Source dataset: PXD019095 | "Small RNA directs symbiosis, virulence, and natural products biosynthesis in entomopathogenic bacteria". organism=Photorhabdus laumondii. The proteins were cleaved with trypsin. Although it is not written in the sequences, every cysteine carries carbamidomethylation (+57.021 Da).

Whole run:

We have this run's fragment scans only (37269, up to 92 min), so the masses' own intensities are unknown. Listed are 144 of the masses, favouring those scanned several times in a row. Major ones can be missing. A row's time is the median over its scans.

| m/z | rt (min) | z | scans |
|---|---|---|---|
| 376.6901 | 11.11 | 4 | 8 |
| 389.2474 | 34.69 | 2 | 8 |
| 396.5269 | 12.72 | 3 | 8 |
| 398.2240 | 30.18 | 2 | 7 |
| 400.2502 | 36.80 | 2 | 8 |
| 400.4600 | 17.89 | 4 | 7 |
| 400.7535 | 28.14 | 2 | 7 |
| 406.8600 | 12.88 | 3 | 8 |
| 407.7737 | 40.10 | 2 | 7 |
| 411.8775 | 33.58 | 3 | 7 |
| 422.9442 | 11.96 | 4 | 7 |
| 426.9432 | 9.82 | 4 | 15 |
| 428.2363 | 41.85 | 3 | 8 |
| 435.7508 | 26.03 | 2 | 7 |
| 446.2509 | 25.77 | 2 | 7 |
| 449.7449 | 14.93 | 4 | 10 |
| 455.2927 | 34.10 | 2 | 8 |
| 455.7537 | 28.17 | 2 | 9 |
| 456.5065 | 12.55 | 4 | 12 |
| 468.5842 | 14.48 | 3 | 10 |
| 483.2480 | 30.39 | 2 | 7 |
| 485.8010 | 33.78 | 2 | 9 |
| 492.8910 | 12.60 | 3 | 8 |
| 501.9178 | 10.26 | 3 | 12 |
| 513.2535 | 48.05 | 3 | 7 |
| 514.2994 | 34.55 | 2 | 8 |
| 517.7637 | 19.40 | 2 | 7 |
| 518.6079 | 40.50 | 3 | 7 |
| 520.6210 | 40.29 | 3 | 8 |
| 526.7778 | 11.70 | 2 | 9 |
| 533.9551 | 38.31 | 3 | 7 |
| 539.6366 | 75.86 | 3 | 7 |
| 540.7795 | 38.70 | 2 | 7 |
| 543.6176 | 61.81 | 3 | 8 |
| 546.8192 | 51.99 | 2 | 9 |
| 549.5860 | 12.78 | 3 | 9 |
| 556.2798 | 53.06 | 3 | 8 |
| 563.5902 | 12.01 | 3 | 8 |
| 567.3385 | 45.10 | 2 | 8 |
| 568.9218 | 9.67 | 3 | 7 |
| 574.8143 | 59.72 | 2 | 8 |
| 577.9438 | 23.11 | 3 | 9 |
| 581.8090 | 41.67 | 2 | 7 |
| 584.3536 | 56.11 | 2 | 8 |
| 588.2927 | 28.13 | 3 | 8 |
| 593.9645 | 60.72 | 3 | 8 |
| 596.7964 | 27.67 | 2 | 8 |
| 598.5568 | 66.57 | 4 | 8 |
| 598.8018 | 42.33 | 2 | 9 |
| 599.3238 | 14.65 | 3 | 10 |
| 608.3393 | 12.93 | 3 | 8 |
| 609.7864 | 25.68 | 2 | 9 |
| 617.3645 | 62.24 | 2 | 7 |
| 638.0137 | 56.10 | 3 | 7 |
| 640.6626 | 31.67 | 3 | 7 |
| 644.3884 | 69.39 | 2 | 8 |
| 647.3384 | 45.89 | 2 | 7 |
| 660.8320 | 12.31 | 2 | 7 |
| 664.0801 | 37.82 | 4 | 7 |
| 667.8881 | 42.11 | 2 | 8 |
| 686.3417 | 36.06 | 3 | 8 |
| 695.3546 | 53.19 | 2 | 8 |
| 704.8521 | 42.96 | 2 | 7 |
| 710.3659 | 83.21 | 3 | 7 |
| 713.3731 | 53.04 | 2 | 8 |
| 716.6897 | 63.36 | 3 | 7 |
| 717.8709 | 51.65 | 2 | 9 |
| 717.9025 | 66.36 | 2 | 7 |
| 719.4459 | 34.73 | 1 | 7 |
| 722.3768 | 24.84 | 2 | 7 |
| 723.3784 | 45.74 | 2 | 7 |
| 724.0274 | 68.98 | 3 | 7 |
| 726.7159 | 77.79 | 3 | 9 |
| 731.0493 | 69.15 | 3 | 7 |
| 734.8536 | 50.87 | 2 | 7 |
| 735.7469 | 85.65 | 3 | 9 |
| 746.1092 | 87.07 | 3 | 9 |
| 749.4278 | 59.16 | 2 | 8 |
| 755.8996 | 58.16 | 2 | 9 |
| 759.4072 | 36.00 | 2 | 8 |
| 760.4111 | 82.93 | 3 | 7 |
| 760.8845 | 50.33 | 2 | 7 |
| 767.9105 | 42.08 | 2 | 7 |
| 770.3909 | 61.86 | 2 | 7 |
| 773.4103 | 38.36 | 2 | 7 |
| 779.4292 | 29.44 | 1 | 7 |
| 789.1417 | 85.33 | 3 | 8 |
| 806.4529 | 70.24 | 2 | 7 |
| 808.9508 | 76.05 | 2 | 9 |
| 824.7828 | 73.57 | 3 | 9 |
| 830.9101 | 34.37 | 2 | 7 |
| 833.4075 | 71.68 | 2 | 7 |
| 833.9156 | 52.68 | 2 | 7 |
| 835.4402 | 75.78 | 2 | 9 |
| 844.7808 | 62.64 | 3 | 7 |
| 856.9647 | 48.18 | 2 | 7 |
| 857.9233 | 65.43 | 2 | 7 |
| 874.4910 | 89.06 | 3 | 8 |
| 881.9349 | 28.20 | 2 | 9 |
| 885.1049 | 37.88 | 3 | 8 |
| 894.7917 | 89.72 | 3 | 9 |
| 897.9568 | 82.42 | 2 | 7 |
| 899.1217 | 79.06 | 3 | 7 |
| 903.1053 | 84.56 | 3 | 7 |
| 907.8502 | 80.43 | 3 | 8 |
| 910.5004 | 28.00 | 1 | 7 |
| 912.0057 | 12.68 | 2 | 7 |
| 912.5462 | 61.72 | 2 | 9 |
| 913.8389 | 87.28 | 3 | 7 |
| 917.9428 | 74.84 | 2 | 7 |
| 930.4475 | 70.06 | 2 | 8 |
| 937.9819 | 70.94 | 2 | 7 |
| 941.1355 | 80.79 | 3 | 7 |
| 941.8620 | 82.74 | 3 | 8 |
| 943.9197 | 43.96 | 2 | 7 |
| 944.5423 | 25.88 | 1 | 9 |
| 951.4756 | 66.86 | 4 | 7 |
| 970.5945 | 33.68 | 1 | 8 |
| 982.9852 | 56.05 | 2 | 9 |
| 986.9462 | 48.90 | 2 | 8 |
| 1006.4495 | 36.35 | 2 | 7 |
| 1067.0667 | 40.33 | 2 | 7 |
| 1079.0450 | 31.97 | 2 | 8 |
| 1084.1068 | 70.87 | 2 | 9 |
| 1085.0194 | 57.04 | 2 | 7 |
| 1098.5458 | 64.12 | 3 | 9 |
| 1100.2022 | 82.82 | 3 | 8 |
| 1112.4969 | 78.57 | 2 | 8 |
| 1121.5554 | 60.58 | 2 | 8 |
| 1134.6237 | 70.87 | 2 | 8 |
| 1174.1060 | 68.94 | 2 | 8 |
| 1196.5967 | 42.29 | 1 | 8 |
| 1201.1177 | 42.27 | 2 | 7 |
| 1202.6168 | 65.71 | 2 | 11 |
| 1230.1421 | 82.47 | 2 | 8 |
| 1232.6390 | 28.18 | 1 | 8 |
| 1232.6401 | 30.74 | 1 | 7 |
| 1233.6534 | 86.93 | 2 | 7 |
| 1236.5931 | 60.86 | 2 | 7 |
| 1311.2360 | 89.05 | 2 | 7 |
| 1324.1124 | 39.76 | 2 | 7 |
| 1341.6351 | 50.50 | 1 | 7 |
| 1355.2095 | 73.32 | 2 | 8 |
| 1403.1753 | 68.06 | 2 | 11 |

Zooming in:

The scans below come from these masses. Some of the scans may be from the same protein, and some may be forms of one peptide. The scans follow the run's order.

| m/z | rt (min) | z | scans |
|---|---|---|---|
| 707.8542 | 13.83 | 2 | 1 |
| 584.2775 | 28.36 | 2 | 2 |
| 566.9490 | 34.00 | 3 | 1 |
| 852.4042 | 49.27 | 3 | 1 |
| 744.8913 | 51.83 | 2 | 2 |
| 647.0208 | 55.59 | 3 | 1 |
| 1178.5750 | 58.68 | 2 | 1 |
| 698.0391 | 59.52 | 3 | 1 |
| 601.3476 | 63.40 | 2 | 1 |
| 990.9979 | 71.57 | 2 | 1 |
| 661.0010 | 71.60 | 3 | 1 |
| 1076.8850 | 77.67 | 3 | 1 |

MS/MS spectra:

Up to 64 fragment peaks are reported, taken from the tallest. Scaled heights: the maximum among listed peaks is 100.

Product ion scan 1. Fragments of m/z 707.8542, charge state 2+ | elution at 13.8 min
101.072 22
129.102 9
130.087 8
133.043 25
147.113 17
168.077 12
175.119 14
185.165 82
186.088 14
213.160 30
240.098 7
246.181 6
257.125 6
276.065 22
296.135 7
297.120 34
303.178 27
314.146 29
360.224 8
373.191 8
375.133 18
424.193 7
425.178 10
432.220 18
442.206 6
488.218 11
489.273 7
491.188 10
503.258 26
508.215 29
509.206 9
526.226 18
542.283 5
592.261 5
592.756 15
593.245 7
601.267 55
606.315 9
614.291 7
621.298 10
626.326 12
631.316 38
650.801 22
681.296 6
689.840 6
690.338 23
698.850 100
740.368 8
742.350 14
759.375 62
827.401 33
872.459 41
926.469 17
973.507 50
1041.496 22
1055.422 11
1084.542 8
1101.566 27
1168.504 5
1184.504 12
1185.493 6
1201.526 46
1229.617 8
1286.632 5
Candidates, best first:
1. QGQQTLQQAEQR - 99%
Source protein: Exodeoxyribonuclease 7 small subunit (xseB, Q7N0J8)
Annotation:
101.072 22 a1+
129.102 9 ?
130.087 8 ?
133.043 25 ?
147.113 17 ?
168.077 12 b2-H2O+
175.119 14 y1+
185.165 82 ?
186.088 14 b2+
213.160 30 ?
240.098 7 ?
246.181 6 ?
257.125 6 QQ internal
276.065 22 ?
296.135 7 b3-H2O+
297.120 34 b3-NH3+
303.178 27 y2+
314.146 29 b3+
360.224 8 ?
373.191 8 ?
375.133 18 ?
424.193 7 b4-H2O+
425.178 10 b4-NH3+
432.220 18 y3+
442.206 6 b4+
488.218 11 ?
489.273 7 ?
491.188 10 ?
503.258 26 y4+
508.215 29 ?
509.206 9 ?
526.226 18 b5-NH3+
542.283 5 y9-H2O++
592.261 5 ?
592.756 15 ?
593.245 7 ?
601.267 55 ?
606.315 9 y10-H2O++
614.291 7 y5-NH3+
621.298 10 ?
626.326 12 ?
631.316 38 y5+
650.801 22 ?
681.296 6 ?
689.840 6 ?
690.338 23 ?
698.850 100 parent-H2O++
740.368 8 ?
742.350 14 y6-NH3+
759.375 62 y6+
827.401 33 ?
872.459 41 y7+
926.469 17 ?
973.507 50 y8+
1041.496 22 ?
1055.422 11 ?
1084.542 8 y9-NH3+
1101.566 27 y9+
1168.504 5 ?
1184.504 12 ?
1185.493 6 ?
1201.526 46 ?
1229.617 8 y10+
1286.632 5 ?

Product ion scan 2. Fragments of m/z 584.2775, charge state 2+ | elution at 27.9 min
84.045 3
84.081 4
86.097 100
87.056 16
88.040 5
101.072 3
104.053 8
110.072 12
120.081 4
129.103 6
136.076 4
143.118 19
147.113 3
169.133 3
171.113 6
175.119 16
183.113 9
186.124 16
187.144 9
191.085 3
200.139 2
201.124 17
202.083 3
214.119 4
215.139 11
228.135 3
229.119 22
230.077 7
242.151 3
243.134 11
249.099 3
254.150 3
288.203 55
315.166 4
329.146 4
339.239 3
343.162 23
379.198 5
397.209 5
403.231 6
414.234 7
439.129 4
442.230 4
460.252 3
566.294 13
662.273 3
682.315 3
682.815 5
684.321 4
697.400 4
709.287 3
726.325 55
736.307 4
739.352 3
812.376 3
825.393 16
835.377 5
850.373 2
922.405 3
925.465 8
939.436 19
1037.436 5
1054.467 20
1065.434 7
Candidates, best first:
1. LDNVCYDIR - 99%
Source protein: Glutamate-pyruvate aminotransferase AlaA (GPY51_20030, A0A6L9JP42)
Annotation:
84.045 3 ?
84.081 4 ?
86.097 100 Imm-L/I
87.056 16 Imm-N
88.040 5 Imm-D
101.072 3 ?
104.053 8 ?
110.072 12 ?
120.081 4 ?
129.103 6 ?
136.076 4 Imm-Y
143.118 19 ?
147.113 3 ?
169.133 3 ?
171.113 6 ?
175.119 16 y1+
183.113 9 ?
186.124 16 NV-CO internal
187.144 9 ?
191.085 3 ?
200.139 2 ?
201.124 17 a2+
202.083 3 DN-CO internal
214.119 4 NV internal
215.139 11 ?
228.135 3 ?
229.119 22 b2+
230.077 7 DN internal
242.151 3 ?
243.134 11 ?
249.099 3 ?
254.150 3 ?
288.203 55 y2+
315.166 4 a3+
329.146 4 DNV internal
339.239 3 ?
343.162 23 b3+
379.198 5 ?
397.209 5 ?
403.231 6 y3+
414.234 7 a4+
439.129 4 CYD internal
442.230 4 b4+
460.252 3 ?
566.294 13 y4+
662.273 3 ?
682.315 3 ?
682.815 5 ?
684.321 4 ?
697.400 4 ?
709.287 3 ?
726.325 55 y5+
736.307 4 ?
739.352 3 ?
812.376 3 ?
825.393 16 y6+
835.377 5 ?
850.373 2 ?
922.405 3 y7-NH3+
925.465 8 ?
939.436 19 y7+
1037.436 5 y8-NH3+
1054.467 20 y8+
1065.434 7 ?

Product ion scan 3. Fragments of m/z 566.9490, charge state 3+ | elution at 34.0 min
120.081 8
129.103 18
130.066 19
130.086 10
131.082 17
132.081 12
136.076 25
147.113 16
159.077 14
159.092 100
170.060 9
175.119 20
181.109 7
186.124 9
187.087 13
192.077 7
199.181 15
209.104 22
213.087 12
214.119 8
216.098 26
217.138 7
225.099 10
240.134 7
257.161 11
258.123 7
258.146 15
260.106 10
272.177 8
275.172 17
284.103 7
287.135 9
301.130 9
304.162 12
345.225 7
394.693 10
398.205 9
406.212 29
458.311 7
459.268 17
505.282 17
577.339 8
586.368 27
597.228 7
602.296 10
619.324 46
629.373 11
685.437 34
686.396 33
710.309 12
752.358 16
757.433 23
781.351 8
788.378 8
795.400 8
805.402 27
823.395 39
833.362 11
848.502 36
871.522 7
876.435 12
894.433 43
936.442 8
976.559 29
Candidates, best first:
1. LLSHEDGAAWNVMQK - 99%
Source protein: YejG-like protein (GPY51_01695, A0A6L9JI86)
Annotation:
120.081 8 ?
129.103 18 y1-H2O+
130.066 19 ?
130.086 10 y1-NH3+
131.082 17 ?
132.081 12 ?
136.076 25 ?
147.113 16 y1+
159.077 14 ?
159.092 100 Imm-W
170.060 9 ?
175.119 20 ?
181.109 7 ?
186.124 9 NV-CO internal
187.087 13 ?
192.077 7 ?
199.181 15 a2+
209.104 22 ?
213.087 12 ?
214.119 8 NV internal
216.098 26 ?
217.138 7 ?
225.099 10 SH internal
240.134 7 ?
257.161 11 y2-H2O+
258.123 7 AW internal
258.146 15 y2-NH3+
260.106 10 MQ internal
272.177 8 ?
275.172 17 y2+
284.103 7 ?
287.135 9 ?
301.130 9 WN internal
304.162 12 ?
345.225 7 ?
394.693 10 y6-NH3++
398.205 9 ?
406.212 29 y3+
458.311 7 ?
459.268 17 ?
505.282 17 y4+
577.339 8 ?
586.368 27 ?
597.228 7 ?
602.296 10 y5-NH3+
619.324 46 y5+
629.373 11 ?
685.437 34 ?
686.396 33 ?
710.309 12 ?
752.358 16 b7+
757.433 23 ?
781.351 8 ?
788.378 8 y6-NH3+
795.400 8 a8+
805.402 27 y6+
823.395 39 b8+
833.362 11 ?
848.502 36 ?
871.522 7 ?
876.435 12 y7+
894.433 43 b9+
936.442 8 ?
976.559 29 ?
Likely interfering peptide: SAGAYVQIVAR (2+, m/z 567.82): b2+ 159.077, y1+ 175.119, b3+ 216.098, b4+ 287.135, y3+ 345.225, y4+ 458.311, y5+ 586.368, y6+ 685.437, y7+ 848.502, y9+ 976.559

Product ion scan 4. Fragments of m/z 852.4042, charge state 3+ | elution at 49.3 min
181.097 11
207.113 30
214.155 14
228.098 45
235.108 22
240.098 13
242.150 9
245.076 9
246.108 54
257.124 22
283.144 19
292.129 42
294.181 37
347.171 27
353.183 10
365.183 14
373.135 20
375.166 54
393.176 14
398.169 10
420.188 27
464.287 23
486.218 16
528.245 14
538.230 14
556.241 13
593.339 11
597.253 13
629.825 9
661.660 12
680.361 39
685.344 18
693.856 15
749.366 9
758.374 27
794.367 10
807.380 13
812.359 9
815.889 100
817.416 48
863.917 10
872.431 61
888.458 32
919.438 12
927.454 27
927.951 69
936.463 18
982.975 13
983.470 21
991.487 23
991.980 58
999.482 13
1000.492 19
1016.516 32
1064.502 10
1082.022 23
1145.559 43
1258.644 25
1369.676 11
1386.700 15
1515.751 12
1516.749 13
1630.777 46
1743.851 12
Candidates, best first: no reliable match

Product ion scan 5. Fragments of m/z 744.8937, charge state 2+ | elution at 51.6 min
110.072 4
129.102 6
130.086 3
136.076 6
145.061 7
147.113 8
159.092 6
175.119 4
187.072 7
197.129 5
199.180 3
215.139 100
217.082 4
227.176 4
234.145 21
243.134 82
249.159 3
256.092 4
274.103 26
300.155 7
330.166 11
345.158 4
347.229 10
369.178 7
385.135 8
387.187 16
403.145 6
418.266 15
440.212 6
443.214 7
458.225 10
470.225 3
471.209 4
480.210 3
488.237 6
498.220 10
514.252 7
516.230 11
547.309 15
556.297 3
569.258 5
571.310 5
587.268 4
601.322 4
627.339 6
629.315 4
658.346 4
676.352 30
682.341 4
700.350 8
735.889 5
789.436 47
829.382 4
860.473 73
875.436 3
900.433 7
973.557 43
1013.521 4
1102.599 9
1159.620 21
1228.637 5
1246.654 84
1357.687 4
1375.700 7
Candidates, best first:
1. LESGELALEEALSK - 99%
Source protein: Exodeoxyribonuclease 7 small subunit (xseB, Q7N0J8)
Annotation:
110.072 4 ?
129.102 6 y1-H2O+
130.086 3 y1-NH3+
136.076 6 ?
145.061 7 SG internal
147.113 8 y1+
159.092 6 ?
175.119 4 ?
187.072 7 GE internal
197.129 5 ?
199.180 3 ?
215.139 100 a2+
217.082 4 ES internal
227.176 4 ?
234.145 21 y2+
243.134 82 b2+
249.159 3 ?
256.092 4 ESG-H2O internal
274.103 26 ESG internal
300.155 7 GEL internal
330.166 11 b3+
345.158 4 ?
347.229 10 y3+
369.178 7 b4-H2O+
385.135 8 ?
387.187 16 b4+
403.145 6 ESGE internal
418.266 15 y4+
440.212 6 ?
443.214 7 ALEE internal
458.225 10 ?
470.225 3 ?
471.209 4 ?
480.210 3 ?
488.237 6 a5+
498.220 10 b5-H2O+
514.252 7 ?
516.230 11 b5+
547.309 15 y5+
556.297 3 ?
569.258 5 ?
571.310 5 y11-H2O++
587.268 4 ?
601.322 4 a6+
627.339 6 ?
629.315 4 b6+
658.346 4 y6-H2O+
676.352 30 y6+
682.341 4 b7-H2O+
700.350 8 b7+
735.889 5 parent-H2O++
789.436 47 y7+
829.382 4 ?
860.473 73 y8+
875.436 3 ?
900.433 7 ?
973.557 43 y9+
1013.521 4 ?
1102.599 9 y10+
1159.620 21 y11+
1228.637 5 y12-H2O+
1246.654 84 y12+
1357.687 4 y13-H2O+
1375.700 7 y13+

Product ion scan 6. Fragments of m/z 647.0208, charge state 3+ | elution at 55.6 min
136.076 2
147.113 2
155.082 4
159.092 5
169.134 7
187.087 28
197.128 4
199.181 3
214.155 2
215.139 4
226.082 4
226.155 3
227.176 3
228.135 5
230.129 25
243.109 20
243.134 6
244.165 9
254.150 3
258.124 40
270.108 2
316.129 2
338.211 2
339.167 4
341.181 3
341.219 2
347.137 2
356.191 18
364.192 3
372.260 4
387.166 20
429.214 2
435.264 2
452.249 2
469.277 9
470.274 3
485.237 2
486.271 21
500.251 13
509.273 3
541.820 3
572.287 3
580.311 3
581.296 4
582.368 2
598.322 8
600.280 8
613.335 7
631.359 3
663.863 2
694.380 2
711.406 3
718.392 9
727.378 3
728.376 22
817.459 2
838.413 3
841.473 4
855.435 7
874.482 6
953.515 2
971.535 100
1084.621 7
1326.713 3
Candidates, best first:
1. AWELINQIPGVSCVKPK - 99%
Source protein: Glutamate-pyruvate aminotransferase AlaA (GPY51_20030, A0A6L9JP42)
Annotation:
136.076 2 ?
147.113 2 y1+
155.082 4 PG internal
159.092 5 Imm-W
169.134 7 ?
187.087 28 ?
197.128 4 ?
199.181 3 LI-CO internal
214.155 2 ?
215.139 4 EL-CO internal
226.082 4 ?
226.155 3 y2-H2O+
227.176 3 LI internal
228.135 5 IN internal
230.129 25 a2+
243.109 20 NQ internal
243.134 6 EL internal
244.165 9 y2+
254.150 3 PGV internal
258.124 40 b2+
270.108 2 ?
316.129 2 WE internal
338.211 2 ?
339.167 4 ?
341.181 3 PGVS internal
341.219 2 LIN internal
347.137 2 VSC internal
356.191 18 INQ internal
364.192 3 ?
372.260 4 y3+
387.166 20 b3+
429.214 2 WEL internal
435.264 2 ?
452.249 2 ?
469.277 9 LINQ internal
470.274 3 LINQ internal isotope
485.237 2 ?
486.271 21 y9++
500.251 13 b4+
509.273 3 ?
541.820 3 ?
572.287 3 ?
580.311 3 ?
581.296 4 ?
582.368 2 ?
598.322 8 ?
600.280 8 PGVSCV internal
613.335 7 b5+
631.359 3 y5+
663.863 2 y12++
694.380 2 ?
711.406 3 y13-H2O++
718.392 9 y6+
727.378 3 b6+
728.376 22 ?
817.459 2 y7+
838.413 3 b7-NH3+
841.473 4 y15++
855.435 7 b7+
874.482 6 y8+
953.515 2 y9-H2O+
971.535 100 y9+
1084.621 7 y10+
1326.713 3 y12+

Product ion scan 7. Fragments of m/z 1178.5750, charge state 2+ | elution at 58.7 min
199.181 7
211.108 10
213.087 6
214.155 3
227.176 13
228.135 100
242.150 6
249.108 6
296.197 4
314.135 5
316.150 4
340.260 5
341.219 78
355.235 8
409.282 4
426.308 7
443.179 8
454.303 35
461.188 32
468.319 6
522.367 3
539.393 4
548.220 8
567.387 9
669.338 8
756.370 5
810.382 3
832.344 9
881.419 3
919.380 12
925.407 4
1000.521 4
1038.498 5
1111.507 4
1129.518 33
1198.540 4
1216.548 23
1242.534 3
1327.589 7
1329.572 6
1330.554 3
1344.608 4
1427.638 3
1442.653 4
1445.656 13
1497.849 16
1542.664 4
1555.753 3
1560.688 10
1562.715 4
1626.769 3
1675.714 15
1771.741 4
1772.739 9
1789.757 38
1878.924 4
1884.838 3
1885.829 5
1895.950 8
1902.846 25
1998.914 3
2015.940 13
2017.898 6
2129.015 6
Candidates, best first:
1. VQILLNDDTQSPLSHFSPDTE - 99%
Source protein: Exodeoxyribonuclease 7 small subunit (xseB, Q7N0J8)
Annotation:
199.181 7 IL-CO internal
211.108 10 b2-NH3+
213.087 6 PD internal
214.155 3 QI-CO internal
227.176 13 IL internal
228.135 100 b2+
242.150 6 QI internal
249.108 6 y2+
296.197 4 ?
314.135 5 PDT internal
316.150 4 ?
340.260 5 ILL internal
341.219 78 b3+
355.235 8 QIL internal
409.282 4 ?
426.308 7 a4+
443.179 8 y4-H2O+
454.303 35 b4+
461.188 32 y4+
468.319 6 QILL internal
522.367 3 ?
539.393 4 a5+
548.220 8 y5+
567.387 9 b5+
669.338 8 PLSHFS internal
756.370 5 ?
810.382 3 ?
832.344 9 y7+
881.419 3 ?
919.380 12 y8+
925.407 4 ?
1000.521 4 ?
1038.498 5 ?
1111.507 4 y10-H2O+
1129.518 33 y10+
1198.540 4 y11-H2O+
1216.548 23 y11+
1242.534 3 ?
1327.589 7 y12-NH3+
1329.572 6 ?
1330.554 3 ?
1344.608 4 y12+
1427.638 3 y13-H2O+
1442.653 4 ?
1445.656 13 y13+
1497.849 16 ?
1542.664 4 y14-H2O+
1555.753 3 ?
1560.688 10 y14+
1562.715 4 ?
1626.769 3 ?
1675.714 15 y15+
1771.741 4 y16-H2O+
1772.739 9 y16-NH3+
1789.757 38 y16+
1878.924 4 b17-NH3+
1884.838 3 y17-H2O+
1885.829 5 y17-H2O+ isotope
1895.950 8 b17+
1902.846 25 y17+
1998.914 3 ?
2015.940 13 ?
2017.898 6 ?
2129.015 6 y19+

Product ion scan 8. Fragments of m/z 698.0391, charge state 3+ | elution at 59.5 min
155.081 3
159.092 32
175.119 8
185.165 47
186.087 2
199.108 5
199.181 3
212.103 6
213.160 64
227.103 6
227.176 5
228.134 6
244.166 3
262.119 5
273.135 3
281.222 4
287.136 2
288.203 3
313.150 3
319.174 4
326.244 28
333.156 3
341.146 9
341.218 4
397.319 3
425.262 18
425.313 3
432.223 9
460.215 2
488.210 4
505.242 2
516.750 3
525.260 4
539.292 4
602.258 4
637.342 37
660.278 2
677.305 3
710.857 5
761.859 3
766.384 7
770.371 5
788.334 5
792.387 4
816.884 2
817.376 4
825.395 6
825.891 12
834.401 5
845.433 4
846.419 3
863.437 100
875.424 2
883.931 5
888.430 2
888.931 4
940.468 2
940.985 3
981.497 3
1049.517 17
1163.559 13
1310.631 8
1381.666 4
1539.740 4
Candidates, best first:
1. VLLVQGTAFNWPEPDHLR - 99%
Source protein: Glutamate-pyruvate aminotransferase AlaA (GPY51_20030, A0A6L9JP42)
Annotation:
155.081 3 ?
159.092 32 Imm-W
175.119 8 y1+
185.165 47 a2+
186.087 2 QG internal
199.108 5 PE-CO internal
199.181 3 LL-CO internal
212.103 6 ?
213.160 64 b2+
227.103 6 PE internal
227.176 5 LL internal
228.134 6 VQ internal
244.166 3 ?
262.119 5 FN internal
273.135 3 ?
281.222 4 ?
287.136 2 QGT internal
288.203 3 y2+
313.150 3 ?
319.174 4 y5++
326.244 28 b3+
333.156 3 AFN internal
341.146 9 ?
341.218 4 LVQ internal
397.319 3 a4+
425.262 18 y3+
425.313 3 b4+
432.223 9 y7++
460.215 2 ?
488.210 4 ?
505.242 2 ?
516.750 3 y8-NH3++
525.260 4 y8++
539.292 4 ?
602.258 4 ?
637.342 37 y5+
660.278 2 ?
677.305 3 ?
710.857 5 ?
761.859 3 y13-NH3++
766.384 7 y6+
770.371 5 y13++
788.334 5 ?
792.387 4 ?
816.884 2 ?
817.376 4 ?
825.395 6 y14-H2O++
825.891 12 y14-NH3++
834.401 5 y14++
845.433 4 y7-H2O+
846.419 3 y7-NH3+
863.437 100 y7+
875.424 2 y15-NH3++
883.931 5 y15++
888.430 2 ?
888.931 4 ?
940.468 2 y16++
940.985 3 y16++ isotope
981.497 3 ?
1049.517 17 y8+
1163.559 13 y9+
1310.631 8 y10+
1381.666 4 y11+
1539.740 4 y13+

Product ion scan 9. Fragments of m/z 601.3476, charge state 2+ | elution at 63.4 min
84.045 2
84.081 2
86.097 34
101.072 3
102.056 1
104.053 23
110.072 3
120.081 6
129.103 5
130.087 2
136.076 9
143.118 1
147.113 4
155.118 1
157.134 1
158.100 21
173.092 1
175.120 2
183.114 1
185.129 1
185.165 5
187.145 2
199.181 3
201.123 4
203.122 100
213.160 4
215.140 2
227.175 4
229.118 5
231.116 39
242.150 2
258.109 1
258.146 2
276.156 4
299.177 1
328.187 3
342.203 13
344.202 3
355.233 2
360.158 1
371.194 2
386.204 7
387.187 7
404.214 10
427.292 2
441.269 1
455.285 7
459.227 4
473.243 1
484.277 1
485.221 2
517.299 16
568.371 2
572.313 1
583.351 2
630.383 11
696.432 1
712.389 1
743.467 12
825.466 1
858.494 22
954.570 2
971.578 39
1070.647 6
Candidates, best first:
1. MVLDLLLQEK - 99%
Source protein: Glutamate-pyruvate aminotransferase AlaA (GPY51_20030, A0A6L9JP42)
Annotation:
84.045 2 Imm-E-H2O
84.081 2 Imm-K-NH3
86.097 34 Imm-L/I
101.072 3 Imm-Q
102.056 1 Imm-E
104.053 23 Imm-M
110.072 3 ?
120.081 6 ?
129.103 5 y1-H2O+
130.087 2 y1-NH3+
136.076 9 ?
143.118 1 ?
147.113 4 y1+
155.118 1 ?
157.134 1 ?
158.100 21 ?
173.092 1 ?
175.120 2 ?
183.114 1 ?
185.129 1 ?
185.165 5 VL-CO internal
187.145 2 ?
199.181 3 LL-CO internal
201.123 4 LD-CO internal
203.122 100 a2+
213.160 4 VL internal
215.140 2 ?
227.175 4 LL internal
229.118 5 LD internal
231.116 39 b2+
242.150 2 LQ internal
258.109 1 QE internal
258.146 2 y2-H2O+
276.156 4 y2+
299.177 1 ?
328.187 3 VLD internal
342.203 13 LDL internal
344.202 3 b3+
355.233 2 LLQ internal
360.158 1 ?
371.194 2 LQE internal
386.204 7 y3-H2O+
387.187 7 y3-NH3+
404.214 10 y3+
427.292 2 ?
441.269 1 VLDL internal
455.285 7 LDLL internal
459.227 4 b4+
473.243 1 ?
484.277 1 LLQE internal
485.221 2 ?
517.299 16 y4+
568.371 2 ?
572.313 1 b5+
583.351 2 ?
630.383 11 y5+
696.432 1 ?
712.389 1 ?
743.467 12 y6+
825.466 1 ?
858.494 22 y7+
954.570 2 ?
971.578 39 y8+
1070.647 6 y9+

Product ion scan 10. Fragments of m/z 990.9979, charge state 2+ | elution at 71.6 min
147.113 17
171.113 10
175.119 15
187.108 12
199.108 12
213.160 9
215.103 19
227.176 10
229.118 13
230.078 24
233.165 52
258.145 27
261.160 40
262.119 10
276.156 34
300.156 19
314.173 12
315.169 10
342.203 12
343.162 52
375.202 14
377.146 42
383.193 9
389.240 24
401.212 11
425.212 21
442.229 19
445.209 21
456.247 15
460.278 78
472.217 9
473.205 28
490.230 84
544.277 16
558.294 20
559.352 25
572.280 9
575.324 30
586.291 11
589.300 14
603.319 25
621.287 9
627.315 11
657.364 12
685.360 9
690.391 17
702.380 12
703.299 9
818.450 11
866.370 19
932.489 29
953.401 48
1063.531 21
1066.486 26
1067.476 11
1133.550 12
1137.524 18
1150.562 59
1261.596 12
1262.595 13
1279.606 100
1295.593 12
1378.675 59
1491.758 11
Candidates, best first:
1. LFNDLVESMNQMVAIEK - 99%
Source protein: Helix-turn-helix domain-containing protein (GPY51_09215, A0A6L9JRE0)
Annotation:
147.113 17 y1+
171.113 10 VA internal
175.119 15 ?
187.108 12 ?
199.108 12 ?
213.160 9 LV internal
215.103 19 ?
227.176 10 ?
229.118 13 DL internal
230.078 24 ND internal
233.165 52 a2+
258.145 27 y2-H2O+
261.160 40 b2+
262.119 10 FN internal
276.156 34 y2+
300.156 19 ?
314.173 12 AIE internal
315.169 10 ?
342.203 12 LVE internal
343.162 52 NDL internal
375.202 14 b3+
377.146 42 FND internal
383.193 9 ?
389.240 24 y3+
401.212 11 ?
425.212 21 ?
442.229 19 NDLV internal
445.209 21 ?
456.247 15 ?
460.278 78 y4+
472.217 9 b4-H2O+
473.205 28 b4-NH3+
490.230 84 b4+
544.277 16 ?
558.294 20 ?
559.352 25 ?
572.280 9 ?
575.324 30 a5+
586.291 11 b5-NH3+
589.300 14 ?
603.319 25 b5+
621.287 9 ?
627.315 11 ?
657.364 12 ?
685.360 9 b6-NH3+
690.391 17 y6+
702.380 12 b6+
703.299 9 ?
818.450 11 y7+
866.370 19 ?
932.489 29 y8+
953.401 48 ?
1063.531 21 y9+
1066.486 26 ?
1067.476 11 ?
1133.550 12 ?
1137.524 18 ?
1150.562 59 y10+
1261.596 12 y11-H2O+
1262.595 13 y11-H2O+ isotope
1279.606 100 y11+
1295.593 12 ?
1378.675 59 y12+
1491.758 11 y13+

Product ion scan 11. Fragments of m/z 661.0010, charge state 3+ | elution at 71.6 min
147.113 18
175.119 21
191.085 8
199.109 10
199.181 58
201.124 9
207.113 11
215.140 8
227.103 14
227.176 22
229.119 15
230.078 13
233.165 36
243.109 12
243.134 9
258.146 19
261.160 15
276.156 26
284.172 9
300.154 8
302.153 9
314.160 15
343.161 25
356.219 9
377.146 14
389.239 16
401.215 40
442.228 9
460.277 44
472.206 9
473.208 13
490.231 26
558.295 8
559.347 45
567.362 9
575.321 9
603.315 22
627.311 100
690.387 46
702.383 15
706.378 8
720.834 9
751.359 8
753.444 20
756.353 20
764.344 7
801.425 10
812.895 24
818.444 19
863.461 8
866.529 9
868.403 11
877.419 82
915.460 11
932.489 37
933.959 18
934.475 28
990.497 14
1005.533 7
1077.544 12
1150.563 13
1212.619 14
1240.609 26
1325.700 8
The same neutral mass as scan 10, in a different charge state and at about the same time. Recurring here: that scan's y1+, y2+, y3+, y4+, y6+, y7+, y8+ and y10+.
Candidates, best first:
1. LFNDLVESMNQMVAIEK - 99%
Source protein: Helix-turn-helix domain-containing protein (GPY51_09215, A0A6L9JRE0)
Annotation:
147.113 18 y1+
175.119 21 ?
191.085 8 ?
199.109 10 ?
199.181 58 ?
201.124 9 DL-CO internal
207.113 11 ?
215.140 8 IE-CO internal
227.103 14 ?
227.176 22 ?
229.119 15 DL internal
230.078 13 ND internal
233.165 36 a2+
243.109 12 NQ internal
243.134 9 IE internal
258.146 19 y2-H2O+
261.160 15 b2+
276.156 26 y2+
284.172 9 ?
300.154 8 ?
302.153 9 MVA internal
314.160 15 ?
343.161 25 NDL internal
356.219 9 ?
377.146 14 FND internal
389.239 16 y3+
401.215 40 y7-NH3++
442.228 9 NDLV internal
460.277 44 y4+
472.206 9 ?
473.208 13 b4-NH3+
490.231 26 b4+
558.295 8 ?
559.347 45 y5+
567.362 9 ?
575.321 9 a5+
603.315 22 b5+
627.311 100 ?
690.387 46 y6+
702.383 15 b6+
706.378 8 ?
720.834 9 ?
751.359 8 ?
753.444 20 ?
756.353 20 ?
764.344 7 ?
801.425 10 y7-NH3+
812.895 24 ?
818.444 19 y7+
863.461 8 ?
866.529 9 ?
868.403 11 ?
877.419 82 ?
915.460 11 y8-NH3+
932.489 37 y8+
933.959 18 ?
934.475 28 ?
990.497 14 ?
1005.533 7 ?
1077.544 12 ?
1150.563 13 y10+
1212.619 14 ?
1240.609 26 ?
1325.700 8 ?

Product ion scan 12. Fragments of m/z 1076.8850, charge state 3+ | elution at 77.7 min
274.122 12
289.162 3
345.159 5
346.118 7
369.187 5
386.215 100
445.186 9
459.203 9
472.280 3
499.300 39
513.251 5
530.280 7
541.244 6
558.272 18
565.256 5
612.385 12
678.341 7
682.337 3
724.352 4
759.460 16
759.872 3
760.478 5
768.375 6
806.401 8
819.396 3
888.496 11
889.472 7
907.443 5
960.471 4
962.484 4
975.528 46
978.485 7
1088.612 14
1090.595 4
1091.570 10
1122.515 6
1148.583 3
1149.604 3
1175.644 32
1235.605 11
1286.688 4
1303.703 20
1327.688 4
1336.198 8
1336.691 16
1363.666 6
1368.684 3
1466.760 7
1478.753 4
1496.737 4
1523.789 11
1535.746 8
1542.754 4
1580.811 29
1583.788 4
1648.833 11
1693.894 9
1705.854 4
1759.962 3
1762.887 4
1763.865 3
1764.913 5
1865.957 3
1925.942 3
Candidates, best first:
1. LCANVPMQHAIQTALGGYQSISEFILPGGR - 99%
Source protein: Glutamate-pyruvate aminotransferase AlaA (GPY51_20030, A0A6L9JP42)
Annotation:
274.122 12 b2+
289.162 3 y3+
345.159 5 b3+
346.118 7 CAN internal
369.187 5 y4-NH3+
386.215 100 y4+
445.186 9 CANV internal
459.203 9 b4+
472.280 3 ?
499.300 39 y5+
513.251 5 ?
530.280 7 a5+
541.244 6 b5-NH3+
558.272 18 b5+
565.256 5 PMQHA internal
612.385 12 y6+
678.341 7 PMQHAI internal
682.337 3 b12++
724.352 4 b13-NH3++
759.460 16 ?
759.872 3 b14-NH3++
760.478 5 ?
768.375 6 b14++
806.401 8 ?
819.396 3 ?
888.496 11 y8+
889.472 7 ?
907.443 5 ?
960.471 4 ?
962.484 4 ?
975.528 46 y9+
978.485 7 ?
1088.612 14 y10+
1090.595 4 ?
1091.570 10 ?
1122.515 6 b10+
1148.583 3 ?
1149.604 3 y22-NH3++
1175.644 32 y11+
1235.605 11 b11+
1286.688 4 ?
1303.703 20 y12+
1327.688 4 ?
1336.198 8 y25++
1336.691 16 y25++ isotope
1363.666 6 b12+
1368.684 3 ?
1466.760 7 y13+
1478.753 4 ?
1496.737 4 ?
1523.789 11 y14+
1535.746 8 b14+
1542.754 4 ?
1580.811 29 y15+
1583.788 4 ?
1648.833 11 b15+
1693.894 9 y16+
1705.854 4 b16+
1759.962 3 ?
1762.887 4 b17+
1763.865 3 b17+ isotope
1764.913 5 ?
1865.957 3 ?
1925.942 3 b18+

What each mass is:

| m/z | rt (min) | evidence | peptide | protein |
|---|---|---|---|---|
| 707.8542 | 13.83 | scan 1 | QGQQTLQQAEQR | xseB |
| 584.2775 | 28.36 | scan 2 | LDNVCYDIR | Glutamate-pyruvate aminotransferase AlaA (A0A6L9JP42) |
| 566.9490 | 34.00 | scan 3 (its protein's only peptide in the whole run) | LLSHEDGAAWNVMQK | YejG-like protein (A0A6L9JI86) (rests on one peptide) |
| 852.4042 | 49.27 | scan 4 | unassigned | - |
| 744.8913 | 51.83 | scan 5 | LESGELALEEALSK | xseB |
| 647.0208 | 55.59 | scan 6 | AWELINQIPGVSCVKPK | Glutamate-pyruvate aminotransferase AlaA (A0A6L9JP42) |
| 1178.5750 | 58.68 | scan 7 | VQILLNDDTQSPLSHFSPDTE | xseB |
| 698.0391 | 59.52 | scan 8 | VLLVQGTAFNWPEPDHLR | Glutamate-pyruvate aminotransferase AlaA (A0A6L9JP42) |
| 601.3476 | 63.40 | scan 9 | MVLDLLLQEK | Glutamate-pyruvate aminotransferase AlaA (A0A6L9JP42) |
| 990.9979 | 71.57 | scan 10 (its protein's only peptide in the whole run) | LFNDLVESMNQMVAIEK | Helix-turn-helix domain-containing protein (A0A6L9JRE0) (rests on one peptide) |
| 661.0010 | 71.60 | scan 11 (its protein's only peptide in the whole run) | LFNDLVESMNQMVAIEK | Helix-turn-helix domain-containing protein (A0A6L9JRE0) (rests on one peptide) |
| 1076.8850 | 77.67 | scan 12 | LCANVPMQHAIQTALGGYQSISEFILPGGR | Glutamate-pyruvate aminotransferase AlaA (A0A6L9JP42) |

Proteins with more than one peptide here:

- Scans 1, 5 and 7: 3 peptides of Exodeoxyribonuclease 7 small subunit (xseB, Q7N0J8). These scans cover residues 37-50 and 60-92 of its 92 residues.
- Scans 2, 6, 8, 9 and 12: 5 peptides of Glutamate-pyruvate aminotransferase AlaA (GPY51_20030, A0A6L9JP42). These scans cover residues 10-18, 276-305, 313-329 and 351-378 of its 404 residues.